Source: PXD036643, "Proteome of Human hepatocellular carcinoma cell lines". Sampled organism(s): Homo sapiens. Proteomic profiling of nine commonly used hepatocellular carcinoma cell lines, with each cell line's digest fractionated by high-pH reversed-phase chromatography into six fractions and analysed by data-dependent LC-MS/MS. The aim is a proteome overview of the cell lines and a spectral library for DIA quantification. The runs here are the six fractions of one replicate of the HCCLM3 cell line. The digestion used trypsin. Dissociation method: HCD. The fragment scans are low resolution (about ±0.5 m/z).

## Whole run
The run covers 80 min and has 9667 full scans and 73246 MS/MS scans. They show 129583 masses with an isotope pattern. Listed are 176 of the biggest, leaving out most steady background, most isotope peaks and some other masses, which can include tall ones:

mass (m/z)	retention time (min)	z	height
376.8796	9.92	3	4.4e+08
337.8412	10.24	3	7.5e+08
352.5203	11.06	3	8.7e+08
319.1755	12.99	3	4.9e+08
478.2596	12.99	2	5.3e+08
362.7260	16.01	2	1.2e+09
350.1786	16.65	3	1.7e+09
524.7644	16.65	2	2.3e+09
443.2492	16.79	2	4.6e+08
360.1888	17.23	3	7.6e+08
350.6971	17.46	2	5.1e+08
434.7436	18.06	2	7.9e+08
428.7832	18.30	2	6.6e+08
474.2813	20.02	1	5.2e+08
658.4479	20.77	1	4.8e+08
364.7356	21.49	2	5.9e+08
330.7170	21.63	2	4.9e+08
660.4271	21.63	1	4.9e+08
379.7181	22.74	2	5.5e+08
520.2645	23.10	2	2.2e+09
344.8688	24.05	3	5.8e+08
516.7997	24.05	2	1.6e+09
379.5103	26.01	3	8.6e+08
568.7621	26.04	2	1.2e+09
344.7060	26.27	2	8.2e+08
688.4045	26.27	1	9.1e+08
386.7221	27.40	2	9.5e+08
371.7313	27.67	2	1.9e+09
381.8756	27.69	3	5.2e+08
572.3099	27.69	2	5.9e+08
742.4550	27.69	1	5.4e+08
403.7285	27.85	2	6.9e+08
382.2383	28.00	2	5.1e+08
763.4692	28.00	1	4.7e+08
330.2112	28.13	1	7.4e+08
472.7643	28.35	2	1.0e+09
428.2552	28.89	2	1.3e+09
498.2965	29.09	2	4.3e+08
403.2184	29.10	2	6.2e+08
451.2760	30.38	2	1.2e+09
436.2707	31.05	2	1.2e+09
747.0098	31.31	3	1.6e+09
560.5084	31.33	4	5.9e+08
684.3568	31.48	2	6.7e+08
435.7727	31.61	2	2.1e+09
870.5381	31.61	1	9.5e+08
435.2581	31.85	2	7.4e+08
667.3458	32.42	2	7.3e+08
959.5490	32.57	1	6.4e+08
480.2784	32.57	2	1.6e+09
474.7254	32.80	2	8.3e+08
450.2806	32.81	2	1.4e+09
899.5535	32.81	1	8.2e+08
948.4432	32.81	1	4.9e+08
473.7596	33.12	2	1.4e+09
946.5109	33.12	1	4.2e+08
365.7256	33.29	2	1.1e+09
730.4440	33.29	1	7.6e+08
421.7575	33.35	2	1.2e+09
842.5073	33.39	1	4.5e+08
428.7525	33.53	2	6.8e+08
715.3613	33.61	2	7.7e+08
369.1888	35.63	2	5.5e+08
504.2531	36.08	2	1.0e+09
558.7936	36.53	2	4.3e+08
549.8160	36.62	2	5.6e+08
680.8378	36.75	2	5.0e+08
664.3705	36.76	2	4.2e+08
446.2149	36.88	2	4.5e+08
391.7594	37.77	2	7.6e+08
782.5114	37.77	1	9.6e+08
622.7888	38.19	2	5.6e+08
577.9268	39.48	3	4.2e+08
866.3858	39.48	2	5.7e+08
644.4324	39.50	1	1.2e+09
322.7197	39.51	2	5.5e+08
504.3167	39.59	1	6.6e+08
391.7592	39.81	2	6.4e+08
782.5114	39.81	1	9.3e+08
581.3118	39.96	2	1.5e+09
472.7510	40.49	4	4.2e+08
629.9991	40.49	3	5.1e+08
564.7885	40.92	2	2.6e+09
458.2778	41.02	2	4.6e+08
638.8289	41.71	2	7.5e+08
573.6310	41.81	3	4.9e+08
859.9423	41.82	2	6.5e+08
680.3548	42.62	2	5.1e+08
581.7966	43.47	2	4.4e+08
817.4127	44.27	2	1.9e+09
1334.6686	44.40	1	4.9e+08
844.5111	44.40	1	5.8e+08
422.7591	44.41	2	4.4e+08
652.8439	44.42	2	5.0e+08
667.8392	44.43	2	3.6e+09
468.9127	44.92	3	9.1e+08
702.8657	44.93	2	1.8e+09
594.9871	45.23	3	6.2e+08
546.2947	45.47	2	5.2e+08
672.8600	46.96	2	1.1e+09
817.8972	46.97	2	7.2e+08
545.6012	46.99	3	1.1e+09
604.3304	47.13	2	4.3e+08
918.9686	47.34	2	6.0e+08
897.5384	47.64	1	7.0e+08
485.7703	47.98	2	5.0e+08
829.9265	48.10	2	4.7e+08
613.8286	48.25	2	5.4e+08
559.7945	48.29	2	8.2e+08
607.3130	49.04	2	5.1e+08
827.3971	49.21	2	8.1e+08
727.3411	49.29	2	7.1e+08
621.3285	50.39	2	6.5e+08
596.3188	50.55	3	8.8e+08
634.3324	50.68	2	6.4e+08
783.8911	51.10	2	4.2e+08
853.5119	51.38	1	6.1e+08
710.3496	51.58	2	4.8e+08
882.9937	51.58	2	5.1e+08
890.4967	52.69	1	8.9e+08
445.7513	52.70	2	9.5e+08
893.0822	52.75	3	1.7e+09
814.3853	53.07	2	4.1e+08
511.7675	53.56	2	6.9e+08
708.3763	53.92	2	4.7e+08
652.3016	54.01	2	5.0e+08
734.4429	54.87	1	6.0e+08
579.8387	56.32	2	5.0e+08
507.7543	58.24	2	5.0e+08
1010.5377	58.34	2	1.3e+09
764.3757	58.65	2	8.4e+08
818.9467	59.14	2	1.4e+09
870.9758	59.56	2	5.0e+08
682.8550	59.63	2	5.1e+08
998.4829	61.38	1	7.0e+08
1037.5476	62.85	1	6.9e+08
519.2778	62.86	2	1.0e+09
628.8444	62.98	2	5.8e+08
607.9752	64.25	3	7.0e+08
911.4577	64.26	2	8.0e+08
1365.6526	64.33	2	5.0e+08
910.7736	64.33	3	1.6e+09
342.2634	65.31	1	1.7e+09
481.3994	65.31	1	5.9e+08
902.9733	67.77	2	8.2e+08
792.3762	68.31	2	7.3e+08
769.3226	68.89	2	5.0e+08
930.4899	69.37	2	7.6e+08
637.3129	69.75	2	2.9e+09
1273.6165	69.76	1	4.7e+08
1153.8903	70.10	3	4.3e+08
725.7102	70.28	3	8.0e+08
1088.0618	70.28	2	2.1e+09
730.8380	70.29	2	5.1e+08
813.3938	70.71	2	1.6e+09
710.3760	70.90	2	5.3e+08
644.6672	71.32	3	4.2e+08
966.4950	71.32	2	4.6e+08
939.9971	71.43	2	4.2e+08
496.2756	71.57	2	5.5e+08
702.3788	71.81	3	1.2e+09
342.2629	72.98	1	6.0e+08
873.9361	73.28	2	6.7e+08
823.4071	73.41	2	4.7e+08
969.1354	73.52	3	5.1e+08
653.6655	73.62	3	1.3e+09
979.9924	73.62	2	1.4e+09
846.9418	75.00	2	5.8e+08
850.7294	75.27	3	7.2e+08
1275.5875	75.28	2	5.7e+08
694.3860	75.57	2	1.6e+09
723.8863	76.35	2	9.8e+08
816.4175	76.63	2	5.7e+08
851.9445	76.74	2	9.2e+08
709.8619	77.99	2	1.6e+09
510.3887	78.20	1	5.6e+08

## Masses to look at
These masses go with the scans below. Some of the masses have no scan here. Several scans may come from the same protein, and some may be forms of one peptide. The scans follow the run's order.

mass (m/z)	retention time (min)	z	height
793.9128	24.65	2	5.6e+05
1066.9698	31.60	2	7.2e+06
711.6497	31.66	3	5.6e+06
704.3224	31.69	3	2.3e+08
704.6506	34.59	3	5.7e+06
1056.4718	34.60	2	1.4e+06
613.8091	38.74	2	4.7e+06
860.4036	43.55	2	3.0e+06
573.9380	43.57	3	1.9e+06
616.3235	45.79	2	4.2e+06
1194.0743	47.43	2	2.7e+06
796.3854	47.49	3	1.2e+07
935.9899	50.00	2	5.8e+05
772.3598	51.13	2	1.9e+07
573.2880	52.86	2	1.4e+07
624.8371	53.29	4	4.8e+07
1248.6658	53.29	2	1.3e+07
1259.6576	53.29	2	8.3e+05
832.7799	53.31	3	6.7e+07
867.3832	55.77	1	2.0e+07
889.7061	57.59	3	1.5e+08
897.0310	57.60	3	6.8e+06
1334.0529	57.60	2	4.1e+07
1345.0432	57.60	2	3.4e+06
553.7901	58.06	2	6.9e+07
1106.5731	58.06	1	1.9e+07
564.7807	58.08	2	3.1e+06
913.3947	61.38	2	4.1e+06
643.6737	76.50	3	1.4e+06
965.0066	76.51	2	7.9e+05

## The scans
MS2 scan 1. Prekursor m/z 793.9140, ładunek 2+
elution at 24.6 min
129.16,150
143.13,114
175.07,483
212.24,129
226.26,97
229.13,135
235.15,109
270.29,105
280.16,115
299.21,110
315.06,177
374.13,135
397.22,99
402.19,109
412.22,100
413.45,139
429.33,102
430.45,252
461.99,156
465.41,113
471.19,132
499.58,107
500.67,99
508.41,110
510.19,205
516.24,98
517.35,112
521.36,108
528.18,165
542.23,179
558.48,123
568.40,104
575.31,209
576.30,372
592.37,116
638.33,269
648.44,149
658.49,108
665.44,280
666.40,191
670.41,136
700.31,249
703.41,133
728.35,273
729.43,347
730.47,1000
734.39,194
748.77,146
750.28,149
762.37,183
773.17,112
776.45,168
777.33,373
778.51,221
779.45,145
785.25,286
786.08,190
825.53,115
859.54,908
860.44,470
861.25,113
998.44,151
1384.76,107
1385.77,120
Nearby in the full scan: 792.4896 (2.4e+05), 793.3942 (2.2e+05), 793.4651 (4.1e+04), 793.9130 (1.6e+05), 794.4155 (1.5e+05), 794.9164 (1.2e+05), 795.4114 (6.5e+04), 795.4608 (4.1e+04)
Fragment annotation: y1 +R 175.07, y3 +QA 374.13, y4 +P 471.19, y5 +P 568.40, y6 +P 665.44, y7 +P 762.37, y8 +P 859.54, y8++ 430.45, y9++ +R 508.41, b4 315.06, b5 +P 412.22, b7 +C[Carbamidomethyl]R 728.35, b8 +P 825.53, y2-NH3 229.13, y9-NH3 998.44, a2 143.13, y8 isotope 860.44
Best match: GLSGPC[Carbamidomethyl]RPPPPPQAR 99%

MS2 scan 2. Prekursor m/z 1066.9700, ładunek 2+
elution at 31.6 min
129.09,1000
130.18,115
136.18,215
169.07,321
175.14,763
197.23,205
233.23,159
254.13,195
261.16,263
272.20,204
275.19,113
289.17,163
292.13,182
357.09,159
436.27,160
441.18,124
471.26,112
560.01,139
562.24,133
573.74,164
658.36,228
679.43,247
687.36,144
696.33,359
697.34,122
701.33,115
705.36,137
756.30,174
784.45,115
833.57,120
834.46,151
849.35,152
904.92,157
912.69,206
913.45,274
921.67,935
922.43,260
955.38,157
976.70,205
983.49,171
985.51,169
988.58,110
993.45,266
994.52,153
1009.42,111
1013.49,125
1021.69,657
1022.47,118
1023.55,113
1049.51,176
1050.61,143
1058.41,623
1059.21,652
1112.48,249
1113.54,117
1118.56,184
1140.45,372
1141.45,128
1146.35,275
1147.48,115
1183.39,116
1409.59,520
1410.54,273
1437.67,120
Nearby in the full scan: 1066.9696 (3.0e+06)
Fragment annotation: y1 +R 175.14, y2 +N 289.17, y3 +F 436.27, y5 +PY 696.33, y6 +H 833.57, y7 +C[Carbamidomethyl] 993.45, y14++ 921.67, y15++ +K 985.51, b2 +YK 292.13, b9 1140.45, b11 +C[Carbamidomethyl]H 1437.67, y2-NH3 272.20, b2-NH3 275.19, b4-NH3 471.26, p-H2O++ 1058.41, y5 isotope 697.34, y7 isotope 994.52, b9 isotope 1141.45
Best match: YKPVC[Carbamidomethyl]NQVEC[Carbamidomethyl]HPYFNR + a sodium ion in place of a proton (+21.982 Da) (site open) 90%

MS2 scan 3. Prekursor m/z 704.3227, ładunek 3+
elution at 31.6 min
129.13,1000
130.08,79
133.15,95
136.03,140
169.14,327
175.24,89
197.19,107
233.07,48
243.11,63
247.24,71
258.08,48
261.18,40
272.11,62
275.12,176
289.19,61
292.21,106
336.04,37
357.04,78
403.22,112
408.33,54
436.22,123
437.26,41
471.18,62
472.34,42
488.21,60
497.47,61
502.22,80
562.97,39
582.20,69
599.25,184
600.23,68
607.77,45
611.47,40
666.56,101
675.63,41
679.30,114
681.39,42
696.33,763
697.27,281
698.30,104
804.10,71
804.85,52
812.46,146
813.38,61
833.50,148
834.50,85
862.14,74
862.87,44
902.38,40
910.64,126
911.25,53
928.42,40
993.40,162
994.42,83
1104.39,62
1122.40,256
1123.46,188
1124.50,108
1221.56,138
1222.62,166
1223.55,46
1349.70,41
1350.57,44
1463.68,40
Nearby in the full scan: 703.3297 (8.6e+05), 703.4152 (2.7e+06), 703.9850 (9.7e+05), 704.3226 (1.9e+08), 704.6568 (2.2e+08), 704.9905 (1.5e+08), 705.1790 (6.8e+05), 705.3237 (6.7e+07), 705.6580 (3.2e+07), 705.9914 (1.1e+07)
Relative to scan 2, this peptide measures about 21.98 Da lighter. Shared peaks include scan 2's b2, y1, y2, y3, y5, y6 and y7. Moved by the same mass, divided by the ion's charge: scan 2's y14++ to 910.64.
Fragment annotation: y1 +R 175.24, y2 +N 289.19, y3 +F 436.22, y4 +Y 599.25, y5 +P 696.33, y6 +H 833.50, y7 +C[Carbamidomethyl] 993.40, y8 +E 1122.40, y9 +V 1221.56, y9++ 611.47, y10 +Q 1349.70, y11 +N 1463.68, y12++ +C[Carbamidomethyl] 812.46, y13++ +V 862.14, y14++ +P 910.64, b2 +YK 292.21, b4 +PV 488.21, y2-NH3 272.11, y4-NH3 582.20, y5-NH3 679.30, b2-NH3 275.12, b4-NH3 471.18, imm(Y) 136.03, y3 isotope 437.26, y4 isotope 600.23, y5 isotope 697.27, y6 isotope 834.50, y7 isotope 994.42, y8 isotope 1123.46, y10 isotope 1350.57
Best match: YKPVC[Carbamidomethyl]NQVEC[Carbamidomethyl]HPYFNR 99%

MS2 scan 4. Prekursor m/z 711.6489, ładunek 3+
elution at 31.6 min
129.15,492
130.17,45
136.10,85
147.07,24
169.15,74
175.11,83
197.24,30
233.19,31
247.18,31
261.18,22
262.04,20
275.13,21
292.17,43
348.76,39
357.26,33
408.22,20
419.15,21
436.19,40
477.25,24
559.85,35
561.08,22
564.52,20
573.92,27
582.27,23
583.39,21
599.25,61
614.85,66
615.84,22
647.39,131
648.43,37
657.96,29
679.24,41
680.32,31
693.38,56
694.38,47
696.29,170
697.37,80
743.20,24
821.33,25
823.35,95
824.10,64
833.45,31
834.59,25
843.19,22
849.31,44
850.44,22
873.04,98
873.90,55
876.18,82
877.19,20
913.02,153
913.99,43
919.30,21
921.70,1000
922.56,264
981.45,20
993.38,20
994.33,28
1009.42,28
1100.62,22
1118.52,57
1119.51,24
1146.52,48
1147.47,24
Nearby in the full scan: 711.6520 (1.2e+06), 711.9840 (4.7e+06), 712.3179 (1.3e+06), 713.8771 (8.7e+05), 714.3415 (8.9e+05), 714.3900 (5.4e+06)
Same neutral mass as scan 2, in a different charge state and at about the same time. Shared peaks include that scan's b2, y1, y3, y5, y6, y7 and y14++.
Fragment annotation: y1 +R 175.11, y3 +FN 436.19, y4 +Y 599.25, y5 +P 696.29, y6 +H 833.45, y7 +C[Carbamidomethyl] 993.38, y12++ 823.35, y13++ +V 873.04, y14++ +P 921.70, b2 +YK 292.17, b13++ 849.31, y3-NH3 419.15, b2-NH3 275.13, imm(Y) 136.10, y5 isotope 697.37
Best match: YKPVC[Carbamidomethyl]NQVEC[Carbamidomethyl]HPYFNR + a sodium ion in place of a proton (+21.982 Da) (site open) 90%

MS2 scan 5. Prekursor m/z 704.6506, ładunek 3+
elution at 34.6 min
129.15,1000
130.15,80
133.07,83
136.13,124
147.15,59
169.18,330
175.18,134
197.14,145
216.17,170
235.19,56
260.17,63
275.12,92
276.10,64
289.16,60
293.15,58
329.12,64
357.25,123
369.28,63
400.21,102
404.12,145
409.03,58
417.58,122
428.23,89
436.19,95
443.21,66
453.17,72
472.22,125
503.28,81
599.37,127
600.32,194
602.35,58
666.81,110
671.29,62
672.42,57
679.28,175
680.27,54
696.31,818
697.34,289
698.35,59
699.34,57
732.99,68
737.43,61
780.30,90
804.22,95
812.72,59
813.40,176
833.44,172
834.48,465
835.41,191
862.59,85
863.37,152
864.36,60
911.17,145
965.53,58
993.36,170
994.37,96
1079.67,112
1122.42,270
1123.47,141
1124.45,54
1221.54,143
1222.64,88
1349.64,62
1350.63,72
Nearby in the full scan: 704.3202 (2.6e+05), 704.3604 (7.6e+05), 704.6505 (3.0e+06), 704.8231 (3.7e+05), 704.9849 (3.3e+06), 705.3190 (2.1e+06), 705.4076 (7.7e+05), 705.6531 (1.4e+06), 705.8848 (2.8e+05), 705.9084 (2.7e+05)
Compared with scan 3, this peptide measures about 0.98 Da heavier. Shared peaks include scan 3's y5, y6, y7, y8, y9, y10, y12++ and y13++.
Fragment annotation: y1 +R 175.18, y2 +N 289.16, y3 +F 436.19, y4 +Y 599.37, y5 +P 696.31, y6 +H 833.44, y7 +C[Carbamidomethyl] 993.36, y8 +E 1122.42, y9 +V 1221.54, y10 +Q 1349.64, y11++ +N[Deamidated] 732.99, y12++ +C[Carbamidomethyl] 812.72, y13++ +V 862.59, y14++ +P 911.17, y5-NH3 679.28, b2-NH3 275.12, a7 863.37, imm(Y) 136.13, y5-NH3 isotope 680.27, y5 isotope 697.34, y7 isotope 994.37, y8 isotope 1123.47, y9 isotope 1222.64
Best match: YKPVC[Carbamidomethyl]N[Deamidated]QVEC[Carbamidomethyl]HPYFNR 75%; alternatively YKPVC[Carbamidomethyl]NQ[Deamidated]VEC[Carbamidomethyl]HPYFNR 20%
The fragments leave the site open.

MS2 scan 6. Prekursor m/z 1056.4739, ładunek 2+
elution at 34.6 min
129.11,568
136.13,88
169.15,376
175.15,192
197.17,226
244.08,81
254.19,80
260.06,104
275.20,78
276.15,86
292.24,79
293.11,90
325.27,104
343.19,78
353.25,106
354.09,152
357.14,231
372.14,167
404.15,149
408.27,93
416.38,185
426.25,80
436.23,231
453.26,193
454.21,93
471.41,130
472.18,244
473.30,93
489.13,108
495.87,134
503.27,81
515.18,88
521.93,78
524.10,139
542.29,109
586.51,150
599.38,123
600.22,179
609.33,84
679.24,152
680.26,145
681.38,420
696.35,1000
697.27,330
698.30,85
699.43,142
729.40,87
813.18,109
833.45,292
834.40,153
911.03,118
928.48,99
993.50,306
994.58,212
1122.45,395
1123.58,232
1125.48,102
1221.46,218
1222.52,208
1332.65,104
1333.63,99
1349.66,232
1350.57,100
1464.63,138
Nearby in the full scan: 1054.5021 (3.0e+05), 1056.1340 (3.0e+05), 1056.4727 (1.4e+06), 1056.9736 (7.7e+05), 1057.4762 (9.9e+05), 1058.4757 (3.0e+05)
Relative to scan 3, the neutral mass is about 0.99 Da heavier. Shared peaks include scan 3's y4, y5, y6, y7, y8, y9, y10 and y14++.
Fragment annotation: y1 +R 175.15, y3 +FN 436.23, y4 +Y 599.38, y5 +P 696.35, y6 +H 833.45, y7 +C[Carbamidomethyl] 993.50, y8 +E 1122.45, y9 +V 1221.46, y10 +Q 1349.66, y11 +N[Deamidated] 1464.63, y14++ +PVC[Carbamidomethyl] 911.03, b2 +YK 292.24, b8++ 495.87, y5-NH3 679.24, b2-NH3 275.20, b3-NH3 372.14, b4-NH3 471.41, y5 isotope 697.27, y6 isotope 834.40, y7 isotope 994.58, y8 isotope 1123.58, y9 isotope 1222.52, y10 isotope 1350.57
Best match: YKPVC[Carbamidomethyl]N[Deamidated]QVEC[Carbamidomethyl]HPYFNR 60%; alternatively YKPVC[Carbamidomethyl]NQ[Deamidated]VEC[Carbamidomethyl]HPYFNR 20%
The fragments leave the site open.

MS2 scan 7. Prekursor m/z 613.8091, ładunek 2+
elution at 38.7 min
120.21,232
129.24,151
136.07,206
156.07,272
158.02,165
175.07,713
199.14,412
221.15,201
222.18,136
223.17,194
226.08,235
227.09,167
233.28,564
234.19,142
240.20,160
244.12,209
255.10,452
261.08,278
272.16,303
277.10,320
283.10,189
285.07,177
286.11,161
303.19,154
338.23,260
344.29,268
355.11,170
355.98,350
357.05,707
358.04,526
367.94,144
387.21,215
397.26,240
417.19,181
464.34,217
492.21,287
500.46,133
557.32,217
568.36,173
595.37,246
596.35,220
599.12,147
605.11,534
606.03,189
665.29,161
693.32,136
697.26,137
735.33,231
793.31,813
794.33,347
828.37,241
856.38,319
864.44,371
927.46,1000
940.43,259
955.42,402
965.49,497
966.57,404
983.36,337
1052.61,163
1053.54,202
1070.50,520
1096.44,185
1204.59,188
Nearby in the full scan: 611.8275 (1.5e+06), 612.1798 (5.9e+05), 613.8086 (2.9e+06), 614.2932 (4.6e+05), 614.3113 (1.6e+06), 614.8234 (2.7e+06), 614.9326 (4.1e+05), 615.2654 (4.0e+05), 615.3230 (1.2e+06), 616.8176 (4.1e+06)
Fragment annotation: y1 +R 175.07, y2 +P 272.16, y6 735.33, y9++ +LNE[Cation:Na] 557.32, b4 492.21, b6 +NS 693.32, b7 +Y 856.38, b8 +V 955.42, b9 +P 1052.61, y1-NH3 158.02, y2-NH3 255.10, y9-NH3 1096.44, a2 199.14, a6 665.29, a7 828.37, p-H2O++ 605.11, imm(Y) 136.07
Best match: LLNENSYVPR, carrying a sodium ion in place of a proton (+21.982 Da) at an undetermined site 90%

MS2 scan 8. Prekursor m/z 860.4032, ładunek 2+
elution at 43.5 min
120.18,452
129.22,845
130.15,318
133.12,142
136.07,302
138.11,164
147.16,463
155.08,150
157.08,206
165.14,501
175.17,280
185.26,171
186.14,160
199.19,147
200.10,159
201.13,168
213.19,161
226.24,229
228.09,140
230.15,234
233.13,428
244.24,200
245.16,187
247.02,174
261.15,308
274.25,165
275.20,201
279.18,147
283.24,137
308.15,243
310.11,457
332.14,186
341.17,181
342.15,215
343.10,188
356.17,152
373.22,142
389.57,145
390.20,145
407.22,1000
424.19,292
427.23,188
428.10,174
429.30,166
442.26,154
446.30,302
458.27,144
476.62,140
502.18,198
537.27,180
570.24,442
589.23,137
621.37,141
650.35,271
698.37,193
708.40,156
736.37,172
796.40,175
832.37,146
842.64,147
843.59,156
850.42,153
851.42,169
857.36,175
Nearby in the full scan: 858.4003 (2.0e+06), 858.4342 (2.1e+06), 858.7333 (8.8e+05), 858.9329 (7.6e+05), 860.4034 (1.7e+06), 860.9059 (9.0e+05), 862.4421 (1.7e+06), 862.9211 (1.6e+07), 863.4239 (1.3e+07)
Fragment annotation: y1 +K 147.16, y2 +Y 310.11, y3 +P 407.22, y4 +Y 570.24, y5 +K 698.37, b2 +GV 157.08, y3-NH3 390.20, a2 or y1-H2O 129.22, p-H2O++ 851.42, imm(F) 120.18, imm(Y) 136.07
Best match: GVFC[Carbamidomethyl]NDESIKYPYK 99%

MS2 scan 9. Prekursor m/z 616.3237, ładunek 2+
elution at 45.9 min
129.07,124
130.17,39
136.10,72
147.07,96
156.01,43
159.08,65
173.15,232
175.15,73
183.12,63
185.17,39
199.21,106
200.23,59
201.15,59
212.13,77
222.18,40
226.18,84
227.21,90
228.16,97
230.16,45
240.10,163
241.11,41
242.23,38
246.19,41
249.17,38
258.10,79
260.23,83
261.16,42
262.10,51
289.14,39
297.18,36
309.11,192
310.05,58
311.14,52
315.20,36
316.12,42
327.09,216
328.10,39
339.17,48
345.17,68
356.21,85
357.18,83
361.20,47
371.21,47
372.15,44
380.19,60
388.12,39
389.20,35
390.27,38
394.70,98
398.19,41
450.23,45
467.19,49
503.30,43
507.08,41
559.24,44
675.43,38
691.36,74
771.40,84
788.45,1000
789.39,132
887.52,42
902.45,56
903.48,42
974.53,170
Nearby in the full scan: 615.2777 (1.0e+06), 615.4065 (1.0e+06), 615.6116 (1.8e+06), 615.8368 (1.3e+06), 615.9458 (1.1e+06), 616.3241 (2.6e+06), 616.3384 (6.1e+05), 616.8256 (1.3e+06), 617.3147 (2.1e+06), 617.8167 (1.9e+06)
Fragment annotation: y1 +R 175.15, y3 +QF 450.23, y6 +GAL 691.36, y7 +P 788.45, y7++ 394.70, y8 +V 887.52, y9 +S 974.53, b2 +EQ 258.10, b3 +S 345.17, y7-NH3 771.40, b2-H2O 240.10, b3-H2O 327.09, a2 230.16, y7 isotope 789.39
Best match: EQSVPGALQFR 99%

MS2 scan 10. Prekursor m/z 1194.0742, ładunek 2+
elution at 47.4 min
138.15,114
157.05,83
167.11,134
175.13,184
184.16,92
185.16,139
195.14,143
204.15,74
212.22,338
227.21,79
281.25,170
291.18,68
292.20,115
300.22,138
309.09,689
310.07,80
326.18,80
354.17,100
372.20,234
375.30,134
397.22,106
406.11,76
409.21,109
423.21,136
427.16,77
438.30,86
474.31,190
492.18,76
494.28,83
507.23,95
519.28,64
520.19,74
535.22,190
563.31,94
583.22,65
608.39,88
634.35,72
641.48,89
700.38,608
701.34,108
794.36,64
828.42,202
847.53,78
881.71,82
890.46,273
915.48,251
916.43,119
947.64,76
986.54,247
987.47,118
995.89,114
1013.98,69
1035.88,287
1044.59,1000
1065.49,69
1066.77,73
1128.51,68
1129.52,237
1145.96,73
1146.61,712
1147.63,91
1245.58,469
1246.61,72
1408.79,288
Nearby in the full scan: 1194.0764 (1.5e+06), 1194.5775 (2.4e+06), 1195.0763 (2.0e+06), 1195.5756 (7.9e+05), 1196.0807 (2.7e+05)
Fragment annotation: y1 +R 175.13, y3 +TV 375.30, y4 +V 474.31, y6 +PE 700.38, y7 +K 828.42, y8 +S 915.48, y9 +A 986.54, y10 +C[Carbamidomethyl] 1146.61, y11 +V 1245.58, y12 +Y 1408.79, y15++ +PNC[Carbamidomethyl] 890.46, y16++ +N 947.64, y17++ +P 995.89, y18++ +P 1044.59, b2 +AL 185.16, b3 +D 300.22, b4 +P 397.22, b5 +P 494.28, b6 +N 608.39, y10-H2O 1128.51, y10-NH3 1129.52, b2-H2O 167.11, a2 or y1-H2O 157.05, y6 isotope 701.34, y8 isotope 916.43, y9 isotope 987.47, y10 isotope 1147.63, y11 isotope 1246.61
Best match: ALDPPNPNC[Carbamidomethyl]YVC[Carbamidomethyl]ASKPEVTVR 99%

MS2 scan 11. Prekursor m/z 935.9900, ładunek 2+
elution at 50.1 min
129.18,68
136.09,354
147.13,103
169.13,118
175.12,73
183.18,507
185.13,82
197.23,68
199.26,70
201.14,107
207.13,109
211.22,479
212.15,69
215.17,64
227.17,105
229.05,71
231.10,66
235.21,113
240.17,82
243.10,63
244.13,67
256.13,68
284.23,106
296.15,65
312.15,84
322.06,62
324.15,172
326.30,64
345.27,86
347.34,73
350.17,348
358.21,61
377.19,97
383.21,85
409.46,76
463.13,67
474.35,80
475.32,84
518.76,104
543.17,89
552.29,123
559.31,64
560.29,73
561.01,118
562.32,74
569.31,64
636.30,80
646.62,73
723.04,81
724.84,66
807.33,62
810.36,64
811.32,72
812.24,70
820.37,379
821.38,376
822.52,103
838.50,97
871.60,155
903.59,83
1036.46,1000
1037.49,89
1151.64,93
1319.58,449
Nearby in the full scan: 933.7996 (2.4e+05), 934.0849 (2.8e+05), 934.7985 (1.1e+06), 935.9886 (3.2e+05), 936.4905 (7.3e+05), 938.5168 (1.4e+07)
Fragment annotation: y1 +R 175.12, y8 838.50, y10 +PT 1036.46, y10++ 518.76, y11 +D 1151.64, y13 +PA 1319.58, b2 +PI 211.22, b3 +I 324.15, b5 +LD 552.29, y2-NH3 229.05, y8-H2O 820.37, a2 183.18, a3 296.15, a8 807.33, y10 isotope 1037.49
Best match: PIILDPADPTGNLGHNAR 85%

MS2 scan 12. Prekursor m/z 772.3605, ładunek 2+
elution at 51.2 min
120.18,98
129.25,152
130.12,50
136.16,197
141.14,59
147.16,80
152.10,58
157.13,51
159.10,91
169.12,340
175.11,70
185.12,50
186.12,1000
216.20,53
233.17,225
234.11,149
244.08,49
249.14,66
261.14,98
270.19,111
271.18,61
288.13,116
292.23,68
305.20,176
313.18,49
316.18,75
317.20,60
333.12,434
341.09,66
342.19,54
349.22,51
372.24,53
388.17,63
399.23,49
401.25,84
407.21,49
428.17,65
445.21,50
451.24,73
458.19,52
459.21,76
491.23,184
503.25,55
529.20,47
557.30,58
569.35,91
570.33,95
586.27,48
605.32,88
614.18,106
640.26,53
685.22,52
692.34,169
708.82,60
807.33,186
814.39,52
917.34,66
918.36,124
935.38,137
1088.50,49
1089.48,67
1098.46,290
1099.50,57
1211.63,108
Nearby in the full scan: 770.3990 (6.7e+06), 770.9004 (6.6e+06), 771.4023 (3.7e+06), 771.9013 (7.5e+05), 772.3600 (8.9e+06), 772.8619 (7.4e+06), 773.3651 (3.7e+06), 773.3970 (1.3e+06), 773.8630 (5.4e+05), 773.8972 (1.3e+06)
Fragment annotation: y1 +K 147.16, y2 +S 234.11, y3 +A 305.20, y4 +W 491.23, y5 +N 605.32, y6 +S 692.34, y7 +D 807.33, y8 +Q 935.38, y9 +Y 1098.46, y10 +L 1211.63, b2 +GQ 186.12, b3 +F 333.12, y2-H2O 216.20, y3-NH3 288.13, y8-H2O 917.34, y8-NH3 918.36, b2-NH3 169.12, b3-NH3 316.18, b4-H2O 428.17, imm(F) 120.18, imm(Y) 136.16, imm(W) 159.10, y9 isotope 1099.50
Best match: GQFLYQDSNWASK 99%

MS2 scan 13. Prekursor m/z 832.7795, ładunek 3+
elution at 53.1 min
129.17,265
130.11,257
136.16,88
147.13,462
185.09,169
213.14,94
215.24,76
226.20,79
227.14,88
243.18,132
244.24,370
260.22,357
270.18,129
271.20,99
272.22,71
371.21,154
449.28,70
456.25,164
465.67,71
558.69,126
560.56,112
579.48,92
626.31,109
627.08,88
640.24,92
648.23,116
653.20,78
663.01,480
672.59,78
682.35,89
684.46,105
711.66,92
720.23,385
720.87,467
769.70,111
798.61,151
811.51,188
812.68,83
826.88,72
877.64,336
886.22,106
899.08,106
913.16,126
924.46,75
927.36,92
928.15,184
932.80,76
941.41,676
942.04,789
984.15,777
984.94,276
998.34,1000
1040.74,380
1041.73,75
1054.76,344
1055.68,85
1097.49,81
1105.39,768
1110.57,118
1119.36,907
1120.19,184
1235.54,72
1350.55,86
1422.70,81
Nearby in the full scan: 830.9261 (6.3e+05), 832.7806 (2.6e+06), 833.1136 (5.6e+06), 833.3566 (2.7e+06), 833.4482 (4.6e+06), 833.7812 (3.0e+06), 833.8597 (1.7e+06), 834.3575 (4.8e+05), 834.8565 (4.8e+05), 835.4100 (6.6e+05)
Fragment annotation: y1 +K 147.13, y2 +I 260.22, y6 672.59, b2 +IV 213.14, b4 +SR 456.25, b6 +PE 682.35, b7 +E 811.51, b8 +L 924.46, b11++ +RED 663.01, b12++ +D 720.23, b14++ +VG 798.61, b16++ +TG 877.64, b17++ +A 913.16, b18++ +G 941.41, b19++ +L 998.34, b20++ +L 1054.76, b21++ +E 1119.36, y1-H2O 129.17, y2-NH3 243.18, y3-H2O 371.21, y17-H2O++ 899.08, b12-H2O++ 711.66, a2 185.09, p-H2O+++ 826.88, b7 isotope 812.68
Best match: IVSRPEELREDDVGTGAGLLEIK 99%

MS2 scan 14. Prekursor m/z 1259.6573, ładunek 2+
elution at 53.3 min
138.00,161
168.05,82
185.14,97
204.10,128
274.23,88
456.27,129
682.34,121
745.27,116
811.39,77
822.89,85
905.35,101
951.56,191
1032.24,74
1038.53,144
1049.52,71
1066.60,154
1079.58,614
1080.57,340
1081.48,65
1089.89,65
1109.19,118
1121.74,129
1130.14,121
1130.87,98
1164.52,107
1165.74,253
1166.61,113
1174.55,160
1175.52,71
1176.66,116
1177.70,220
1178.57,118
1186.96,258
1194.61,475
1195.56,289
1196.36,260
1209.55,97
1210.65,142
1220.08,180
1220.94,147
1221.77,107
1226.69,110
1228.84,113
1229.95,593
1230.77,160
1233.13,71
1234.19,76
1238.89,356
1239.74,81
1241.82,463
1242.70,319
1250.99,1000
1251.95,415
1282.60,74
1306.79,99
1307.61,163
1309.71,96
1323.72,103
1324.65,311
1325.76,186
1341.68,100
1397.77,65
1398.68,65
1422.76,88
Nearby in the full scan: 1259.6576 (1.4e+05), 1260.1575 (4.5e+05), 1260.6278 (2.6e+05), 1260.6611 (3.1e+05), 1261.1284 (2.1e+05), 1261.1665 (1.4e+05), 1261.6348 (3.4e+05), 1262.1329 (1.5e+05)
Fragment annotation: y11 1079.58, y12 +D 1194.61, y13 +D 1309.71, y19++ 1032.24, b4 456.27, b6 +PE 682.34, b7 +E 811.39, b10 +LRE 1209.55, b11 +D 1324.65, b21++ 1130.14, y12-H2O 1176.66, b11-H2O 1306.79, b11-NH3 1307.61, b12-NH3 1422.76, a2 185.14, p-H2O++ 1250.99, y12 isotope 1195.56, b11 isotope 1325.76
Best match: IVSRPEELREDDVGTGAGLLEIK with a sodium ion in place of a proton (+21.982 Da); the site is not settled 40%

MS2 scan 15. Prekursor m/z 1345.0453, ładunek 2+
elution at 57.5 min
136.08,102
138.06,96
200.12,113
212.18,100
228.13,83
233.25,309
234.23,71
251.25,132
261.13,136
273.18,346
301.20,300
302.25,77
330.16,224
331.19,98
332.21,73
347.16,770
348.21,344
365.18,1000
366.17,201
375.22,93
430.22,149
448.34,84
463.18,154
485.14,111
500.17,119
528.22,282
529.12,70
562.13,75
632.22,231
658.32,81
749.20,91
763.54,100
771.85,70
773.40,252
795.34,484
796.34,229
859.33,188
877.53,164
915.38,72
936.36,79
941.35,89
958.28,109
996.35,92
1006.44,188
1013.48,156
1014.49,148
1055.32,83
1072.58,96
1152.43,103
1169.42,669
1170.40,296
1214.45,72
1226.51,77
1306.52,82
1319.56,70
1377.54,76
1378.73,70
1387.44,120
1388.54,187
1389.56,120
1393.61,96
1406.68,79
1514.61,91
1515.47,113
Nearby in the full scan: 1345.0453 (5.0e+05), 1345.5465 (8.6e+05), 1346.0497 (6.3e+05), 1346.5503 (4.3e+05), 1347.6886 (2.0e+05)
Fragment annotation: y3 +D[Cation:Na]EY 448.34, y6 +PYS 795.34, y7 +Y 958.28, y9 +PN 1169.42, y10 +H 1306.52, y11 +S 1393.61, b2 +NL 228.13, b3 +H 365.18, b4 +Y 528.22, y8-NH3 1055.32, y9-NH3 1152.43, b3-H2O 347.16, b5-NH3 658.32, b7-NH3 859.33, a2 200.12, a4 500.17, y8 or y18-H2O++ 1072.58, imm(Y) 136.08, b3 isotope 366.17, b4 isotope 529.12, y6 isotope 796.34, y9 isotope 1170.40
Best match: NLHYFNSDSFASHPNYPYSDEY plus a sodium ion in place of a proton (+21.982 Da), site not determined 90%

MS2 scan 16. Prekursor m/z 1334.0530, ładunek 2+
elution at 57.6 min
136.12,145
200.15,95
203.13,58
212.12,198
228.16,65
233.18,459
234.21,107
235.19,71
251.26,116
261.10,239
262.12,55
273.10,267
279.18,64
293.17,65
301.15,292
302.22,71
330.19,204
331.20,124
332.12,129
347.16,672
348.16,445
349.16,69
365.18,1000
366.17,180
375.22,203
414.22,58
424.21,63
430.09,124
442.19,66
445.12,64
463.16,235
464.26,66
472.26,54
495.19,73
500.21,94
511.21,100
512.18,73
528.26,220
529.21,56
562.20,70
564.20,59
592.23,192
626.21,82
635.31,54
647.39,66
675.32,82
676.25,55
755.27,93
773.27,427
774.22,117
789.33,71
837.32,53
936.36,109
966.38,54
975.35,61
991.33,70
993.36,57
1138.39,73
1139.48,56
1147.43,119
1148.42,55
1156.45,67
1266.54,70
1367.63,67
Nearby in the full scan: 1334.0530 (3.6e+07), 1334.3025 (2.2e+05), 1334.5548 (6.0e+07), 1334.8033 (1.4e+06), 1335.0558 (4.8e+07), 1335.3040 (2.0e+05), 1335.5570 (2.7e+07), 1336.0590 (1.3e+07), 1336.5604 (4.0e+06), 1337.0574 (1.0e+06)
Against scan 15, this peptide measures about 21.98 Da lighter. The peaks in common include scan 15's b2, b3 and b4. Moved by the same mass: scan 15's y6 to 773.27, y7 to 936.36, y9 to 1147.43.
Fragment annotation: y5 676.25, y6 +P 773.27, y7 +Y 936.36, y9 +PN 1147.43, b2 +NL 228.16, b3 +H 365.18, b4 +Y 528.26, b5 +F 675.32, b6 +N 789.33, b8 +SD 991.33, y2-H2O 293.17, y4-H2O 495.19, y6-H2O 755.27, y10-H2O 1266.54, b3-H2O 347.16, b4-NH3 511.21, a2 200.15, a4 500.21, a5 647.39, imm(Y) 136.12, b3 isotope 366.17, b4 isotope 529.21, y6 isotope 774.22, y9 isotope 1148.42
Best match: NLHYFNSDSFASHPNYPYSDEY 90%

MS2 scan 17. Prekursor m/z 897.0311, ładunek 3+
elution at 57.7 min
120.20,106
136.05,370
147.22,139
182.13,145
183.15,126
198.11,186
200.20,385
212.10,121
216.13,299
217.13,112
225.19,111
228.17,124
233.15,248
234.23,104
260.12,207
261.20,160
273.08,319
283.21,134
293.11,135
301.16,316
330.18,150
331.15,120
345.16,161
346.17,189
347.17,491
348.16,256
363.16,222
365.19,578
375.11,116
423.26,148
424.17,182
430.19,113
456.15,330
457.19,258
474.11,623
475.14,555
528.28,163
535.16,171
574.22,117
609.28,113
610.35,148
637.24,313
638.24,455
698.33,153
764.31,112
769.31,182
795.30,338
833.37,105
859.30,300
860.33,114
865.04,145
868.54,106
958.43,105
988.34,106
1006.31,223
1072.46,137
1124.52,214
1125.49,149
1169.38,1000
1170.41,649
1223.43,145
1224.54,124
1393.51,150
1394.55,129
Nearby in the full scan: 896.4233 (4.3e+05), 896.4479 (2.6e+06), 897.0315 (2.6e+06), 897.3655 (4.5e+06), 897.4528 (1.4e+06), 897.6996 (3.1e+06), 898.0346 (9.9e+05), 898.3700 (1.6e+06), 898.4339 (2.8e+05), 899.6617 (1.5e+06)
Same neutral mass as scan 15, in a different charge state and at about the same time. Shared peaks include that scan's b2, b3, b4, y6, y7, y9 and y11.
Fragment annotation: y1 +Y 182.13, y4 +SD[Cation:Na]E 535.16, y5 +Y 698.33, y6 +P 795.30, y7 +Y 958.43, y8 +N 1072.46, y9 +P 1169.38, y11 +SH 1393.51, b2 +NL 228.17, b3 +H 365.19, b4 +Y 528.28, y2-H2O 293.11, b3-H2O 347.17, a2 200.20, y21+++ or b7-NH3 859.30, imm(F) 120.20, imm(Y) 136.05, y9 isotope 1170.41, y11 isotope 1394.55
Best match: NLHYFNSDSFASHPNYPYSDEY plus a sodium ion in place of a proton (+21.982 Da), site not determined 90%

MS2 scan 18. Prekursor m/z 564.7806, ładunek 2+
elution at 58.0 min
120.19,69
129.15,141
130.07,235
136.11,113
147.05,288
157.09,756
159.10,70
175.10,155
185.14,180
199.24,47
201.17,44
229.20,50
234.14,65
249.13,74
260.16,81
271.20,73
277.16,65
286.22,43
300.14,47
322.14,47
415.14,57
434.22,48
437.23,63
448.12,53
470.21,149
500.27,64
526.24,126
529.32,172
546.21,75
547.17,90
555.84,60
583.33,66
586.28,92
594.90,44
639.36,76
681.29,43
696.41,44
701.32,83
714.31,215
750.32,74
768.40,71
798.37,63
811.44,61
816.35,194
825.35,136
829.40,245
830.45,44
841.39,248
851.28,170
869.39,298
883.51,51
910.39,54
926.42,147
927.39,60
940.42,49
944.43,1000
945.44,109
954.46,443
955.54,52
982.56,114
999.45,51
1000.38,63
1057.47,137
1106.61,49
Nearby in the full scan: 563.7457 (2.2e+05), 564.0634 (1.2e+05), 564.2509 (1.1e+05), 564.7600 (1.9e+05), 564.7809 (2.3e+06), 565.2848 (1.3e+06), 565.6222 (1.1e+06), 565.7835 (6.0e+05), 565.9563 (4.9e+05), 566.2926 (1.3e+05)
Fragment annotation: none made
Best match: unassigned

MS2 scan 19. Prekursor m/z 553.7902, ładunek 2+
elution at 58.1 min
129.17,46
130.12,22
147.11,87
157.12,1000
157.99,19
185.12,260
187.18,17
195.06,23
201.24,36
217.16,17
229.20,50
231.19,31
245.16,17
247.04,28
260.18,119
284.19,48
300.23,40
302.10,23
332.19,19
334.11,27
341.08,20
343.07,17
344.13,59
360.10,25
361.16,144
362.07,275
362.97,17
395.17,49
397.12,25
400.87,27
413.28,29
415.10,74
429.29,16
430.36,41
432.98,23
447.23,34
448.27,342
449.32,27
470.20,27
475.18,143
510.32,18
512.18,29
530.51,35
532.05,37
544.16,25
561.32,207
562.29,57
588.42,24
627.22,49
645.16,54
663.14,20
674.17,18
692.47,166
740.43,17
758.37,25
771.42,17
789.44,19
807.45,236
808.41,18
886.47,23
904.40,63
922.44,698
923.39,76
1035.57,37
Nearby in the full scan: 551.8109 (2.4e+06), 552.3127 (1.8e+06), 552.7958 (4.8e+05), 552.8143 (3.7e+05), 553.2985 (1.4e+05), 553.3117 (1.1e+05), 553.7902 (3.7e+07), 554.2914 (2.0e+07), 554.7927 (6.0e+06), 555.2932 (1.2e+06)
Fragment annotation: y1 +K 147.11, y2 +L 260.18, y3 +T 361.16, y4 +S 448.27, y5 +I 561.32, y6 +M 692.47, y7 +D 807.45, y8 +D 922.44, y9 +L 1035.57, b2 +AL 185.12, b3 +D 300.23, b4 +D 415.10, y1-H2O 129.17, y3-NH3 344.13, y4-H2O 430.36, y7-H2O 789.44, y8-H2O 904.40, b4-H2O 397.12, a2 157.12, y4 isotope 449.32, y5 isotope 562.29, y7 isotope 808.41, y8 isotope 923.39
Best match: ALDDMISTLK 99%

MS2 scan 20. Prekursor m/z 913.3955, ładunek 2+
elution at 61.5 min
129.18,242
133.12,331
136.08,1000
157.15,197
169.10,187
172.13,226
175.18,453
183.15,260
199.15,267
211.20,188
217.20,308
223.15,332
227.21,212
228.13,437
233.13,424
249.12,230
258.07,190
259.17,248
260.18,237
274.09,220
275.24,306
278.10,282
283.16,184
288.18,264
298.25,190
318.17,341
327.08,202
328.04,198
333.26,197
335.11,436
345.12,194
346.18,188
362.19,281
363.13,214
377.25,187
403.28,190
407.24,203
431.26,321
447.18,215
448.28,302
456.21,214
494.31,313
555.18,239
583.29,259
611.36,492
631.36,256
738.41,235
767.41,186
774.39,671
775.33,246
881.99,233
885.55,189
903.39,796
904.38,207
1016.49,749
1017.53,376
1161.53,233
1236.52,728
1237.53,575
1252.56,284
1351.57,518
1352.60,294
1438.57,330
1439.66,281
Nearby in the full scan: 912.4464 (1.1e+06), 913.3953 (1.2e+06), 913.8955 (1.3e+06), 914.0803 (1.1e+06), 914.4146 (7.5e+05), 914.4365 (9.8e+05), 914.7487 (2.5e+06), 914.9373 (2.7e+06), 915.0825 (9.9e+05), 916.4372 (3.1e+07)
Fragment annotation: y1 +R 175.18, y2 +C[Carbamidomethyl] 335.11, y3 +I 448.28, y4 +Y 611.36, y5 +Y 774.39, y6 +E 903.39, y7 +I 1016.49, y9 +GY 1236.52, y10 +D 1351.57, y11 +S 1438.57, b2 +IN 228.13, y1-H2O 157.15, y8-H2O 1161.53, b2-NH3 211.20, a4 447.18, imm(Y) 136.08, y5 isotope 775.33, y7 isotope 1017.53, y9 isotope 1237.53, y10 isotope 1352.60, y11 isotope 1439.66
Best match: INC[Carbamidomethyl]SDGYIEYYIC[Carbamidomethyl]R 99%

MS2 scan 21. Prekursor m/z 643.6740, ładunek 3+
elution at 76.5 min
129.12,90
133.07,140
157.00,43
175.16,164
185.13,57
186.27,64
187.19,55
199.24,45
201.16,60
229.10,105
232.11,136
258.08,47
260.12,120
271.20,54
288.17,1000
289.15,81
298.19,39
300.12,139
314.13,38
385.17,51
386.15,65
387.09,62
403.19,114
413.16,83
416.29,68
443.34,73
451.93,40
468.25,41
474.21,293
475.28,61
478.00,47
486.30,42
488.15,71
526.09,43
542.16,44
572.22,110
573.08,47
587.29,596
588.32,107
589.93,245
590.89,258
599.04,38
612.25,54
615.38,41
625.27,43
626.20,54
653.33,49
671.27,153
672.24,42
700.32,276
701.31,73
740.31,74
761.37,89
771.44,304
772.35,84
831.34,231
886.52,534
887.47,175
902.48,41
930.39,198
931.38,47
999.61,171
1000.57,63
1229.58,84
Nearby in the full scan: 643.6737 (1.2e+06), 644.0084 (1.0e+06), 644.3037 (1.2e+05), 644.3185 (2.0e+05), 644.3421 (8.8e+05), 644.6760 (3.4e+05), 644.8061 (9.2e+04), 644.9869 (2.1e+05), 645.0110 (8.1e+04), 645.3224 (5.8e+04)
Fragment annotation: y1 +R 175.16, y2 +I 288.17, y3 +D 403.19, y4 +A 474.21, y5 +L 587.29, y6 +L 700.32, y7 +A 771.44, y8 +D 886.52, y9 +I 999.61, b3 +GKQ 314.13, b4 +E 443.34, b5 +E 572.22, b6 +V 671.27, b7 +C[Carbamidomethyl] 831.34, b7++ 416.29, b8 +V 930.39, b11 +IDA 1229.58, b11++ 615.38, y2-NH3 271.20, y3-H2O 385.17, b6-H2O 653.33, y4 isotope 475.28, b5 isotope 573.08, y5 isotope 588.32, b6 isotope 672.24, y6 isotope 701.31, y7 isotope 772.35, y8 isotope 887.47, b8 isotope 931.38, y9 isotope 1000.57
Best match: GKQEEVC[Carbamidomethyl]VIDALLADIR 99%

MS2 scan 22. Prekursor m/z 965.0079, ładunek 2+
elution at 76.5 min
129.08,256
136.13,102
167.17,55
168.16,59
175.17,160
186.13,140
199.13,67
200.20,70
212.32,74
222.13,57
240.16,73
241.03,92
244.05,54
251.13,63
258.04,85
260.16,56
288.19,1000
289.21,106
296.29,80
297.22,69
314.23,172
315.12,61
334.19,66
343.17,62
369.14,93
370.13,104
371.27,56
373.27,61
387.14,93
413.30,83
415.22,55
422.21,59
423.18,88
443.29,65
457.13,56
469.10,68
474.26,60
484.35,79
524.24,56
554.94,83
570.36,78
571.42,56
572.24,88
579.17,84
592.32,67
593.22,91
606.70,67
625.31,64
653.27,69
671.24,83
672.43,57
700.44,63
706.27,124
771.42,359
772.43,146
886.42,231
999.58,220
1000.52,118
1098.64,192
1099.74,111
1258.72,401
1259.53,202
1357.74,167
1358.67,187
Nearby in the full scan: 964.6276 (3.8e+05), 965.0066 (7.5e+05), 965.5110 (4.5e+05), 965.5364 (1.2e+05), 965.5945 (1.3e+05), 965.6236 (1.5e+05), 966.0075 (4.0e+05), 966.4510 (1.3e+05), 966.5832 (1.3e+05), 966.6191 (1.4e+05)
The same neutral mass as scan 21, in a different charge state and at about the same time. Shared peaks include scan 21's b6, y1, y2, y4, y6, y7, y8 and y9.
Fragment annotation: y1 +R 175.17, y2 +I 288.19, y4 +AD 474.26, y6 +LL 700.44, y7 +A 771.42, y8 +D 886.42, y9 +I 999.58, y10 +V 1098.64, y11 +C[Carbamidomethyl] 1258.72, y12 +V 1357.74, b2 +GK 186.13, b3 +Q 314.23, b4 +E 443.29, b5 +E 572.24, b6 +V 671.24, y5-NH3 570.36, b2-H2O 168.16, b3-H2O 296.29, b6-H2O 653.27, a4 415.22, y7 isotope 772.43, y9 isotope 1000.52, y10 isotope 1099.74, y11 isotope 1259.53
Best match: GKQEEVC[Carbamidomethyl]VIDALLADIR 99%

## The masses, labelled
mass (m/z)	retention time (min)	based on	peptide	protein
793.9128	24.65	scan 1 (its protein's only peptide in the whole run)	GLSGPC[Carbamidomethyl]RPPPPPQAR	STK17A (rests on one peptide)
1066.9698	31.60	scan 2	YKPVC[Carbamidomethyl]NQVEC[Carbamidomethyl]HPYFNR plus a sodium ion in place of a proton (+21.982 Da), site not determined	AKR1C3
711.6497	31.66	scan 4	YKPVC[Carbamidomethyl]NQVEC[Carbamidomethyl]HPYFNR, carrying a sodium ion in place of a proton (+21.982 Da) at an undetermined site	AKR1C3
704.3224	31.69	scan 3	YKPVC[Carbamidomethyl]NQVEC[Carbamidomethyl]HPYFNR	AKR1C3
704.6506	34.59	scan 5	YKPVC[Carbamidomethyl]N[Deamidated]QVEC[Carbamidomethyl]HPYFNR (site uncertain)	AKR1C3
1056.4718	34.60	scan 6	YKPVC[Carbamidomethyl]N[Deamidated]QVEC[Carbamidomethyl]HPYFNR (site uncertain)	AKR1C3
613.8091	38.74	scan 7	LLNENSYVPR with a sodium ion in place of a proton (+21.982 Da) (unlocalised)	TFRC
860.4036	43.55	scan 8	GVFC[Carbamidomethyl]NDESIKYPYK	PLPP1
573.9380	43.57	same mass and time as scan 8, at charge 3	GVFC[Carbamidomethyl]NDESIKYPYK	PLPP1
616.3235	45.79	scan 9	EQSVPGALQFR	OAS3
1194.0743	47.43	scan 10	ALDPPNPNC[Carbamidomethyl]YVC[Carbamidomethyl]ASKPEVTVR	UBA2
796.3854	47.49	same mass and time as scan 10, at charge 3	ALDPPNPNC[Carbamidomethyl]YVC[Carbamidomethyl]ASKPEVTVR	UBA2
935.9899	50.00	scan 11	PIILDPADPTGNLGHNAR	OAS3
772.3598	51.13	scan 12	GQFLYQDSNWASK	TFRC
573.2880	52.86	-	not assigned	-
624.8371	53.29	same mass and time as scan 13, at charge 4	IVSRPEELREDDVGTGAGLLEIK	CCT3
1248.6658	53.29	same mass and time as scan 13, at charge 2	IVSRPEELREDDVGTGAGLLEIK	CCT3
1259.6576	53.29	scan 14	IVSRPEELREDDVGTGAGLLEIK with a sodium ion in place of a proton (+21.982 Da) (unlocalised) (only a guess)	CCT3, if the peptide is right
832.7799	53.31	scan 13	IVSRPEELREDDVGTGAGLLEIK	CCT3
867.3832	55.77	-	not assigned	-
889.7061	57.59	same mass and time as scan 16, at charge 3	NLHYFNSDSFASHPNYPYSDEY	AKR1C3
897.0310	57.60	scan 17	NLHYFNSDSFASHPNYPYSDEY + a sodium ion in place of a proton (+21.982 Da) (site open)	AKR1C3
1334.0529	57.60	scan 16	NLHYFNSDSFASHPNYPYSDEY	AKR1C3
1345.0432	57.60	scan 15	NLHYFNSDSFASHPNYPYSDEY and a sodium ion in place of a proton (+21.982 Da), position not fixed by the fragments	AKR1C3
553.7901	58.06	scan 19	ALDDMISTLK	CCT3
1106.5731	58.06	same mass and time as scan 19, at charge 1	ALDDMISTLK	CCT3
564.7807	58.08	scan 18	not assigned	-
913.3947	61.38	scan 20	INC[Carbamidomethyl]SDGYIEYYIC[Carbamidomethyl]R	PLPP1
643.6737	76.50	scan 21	GKQEEVC[Carbamidomethyl]VIDALLADIR	INF2
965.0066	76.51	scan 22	GKQEEVC[Carbamidomethyl]VIDALLADIR	INF2

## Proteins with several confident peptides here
- Scans 2, 3, 4, 5, 6, 15, 16 and 17: 2 peptides of Aldo-keto reductase family 1 member C3 (AKR1C3, P42330). These scans cover residues 184-199 and 302-323 of its 323 residues.
- Scans 7 and 12: 2 peptides of Transferrin receptor protein 1 (TFRC, P02786). These scans cover residues 146-155 and 519-531 of its 760 residues.
- Scans 8 and 20: 2 peptides of Phospholipid phosphatase 1 (PLPP1, O14494). These scans cover residues 37-50 and 141-154 of its 284 residues.
- Scans 9 and 11: 2 peptides of 2'-5'-oligoadenylate synthase 3 (OAS3, Q9Y6K5). These scans cover residues 122-132 and 1036-1053 of its 1087 residues.
- Scans 13 and 19: 2 peptides of T-complex protein 1 subunit gamma (CCT3, P49368). These scans cover residues 129-138 and 331-353 of its 545 residues. Scan 14 may belong here too.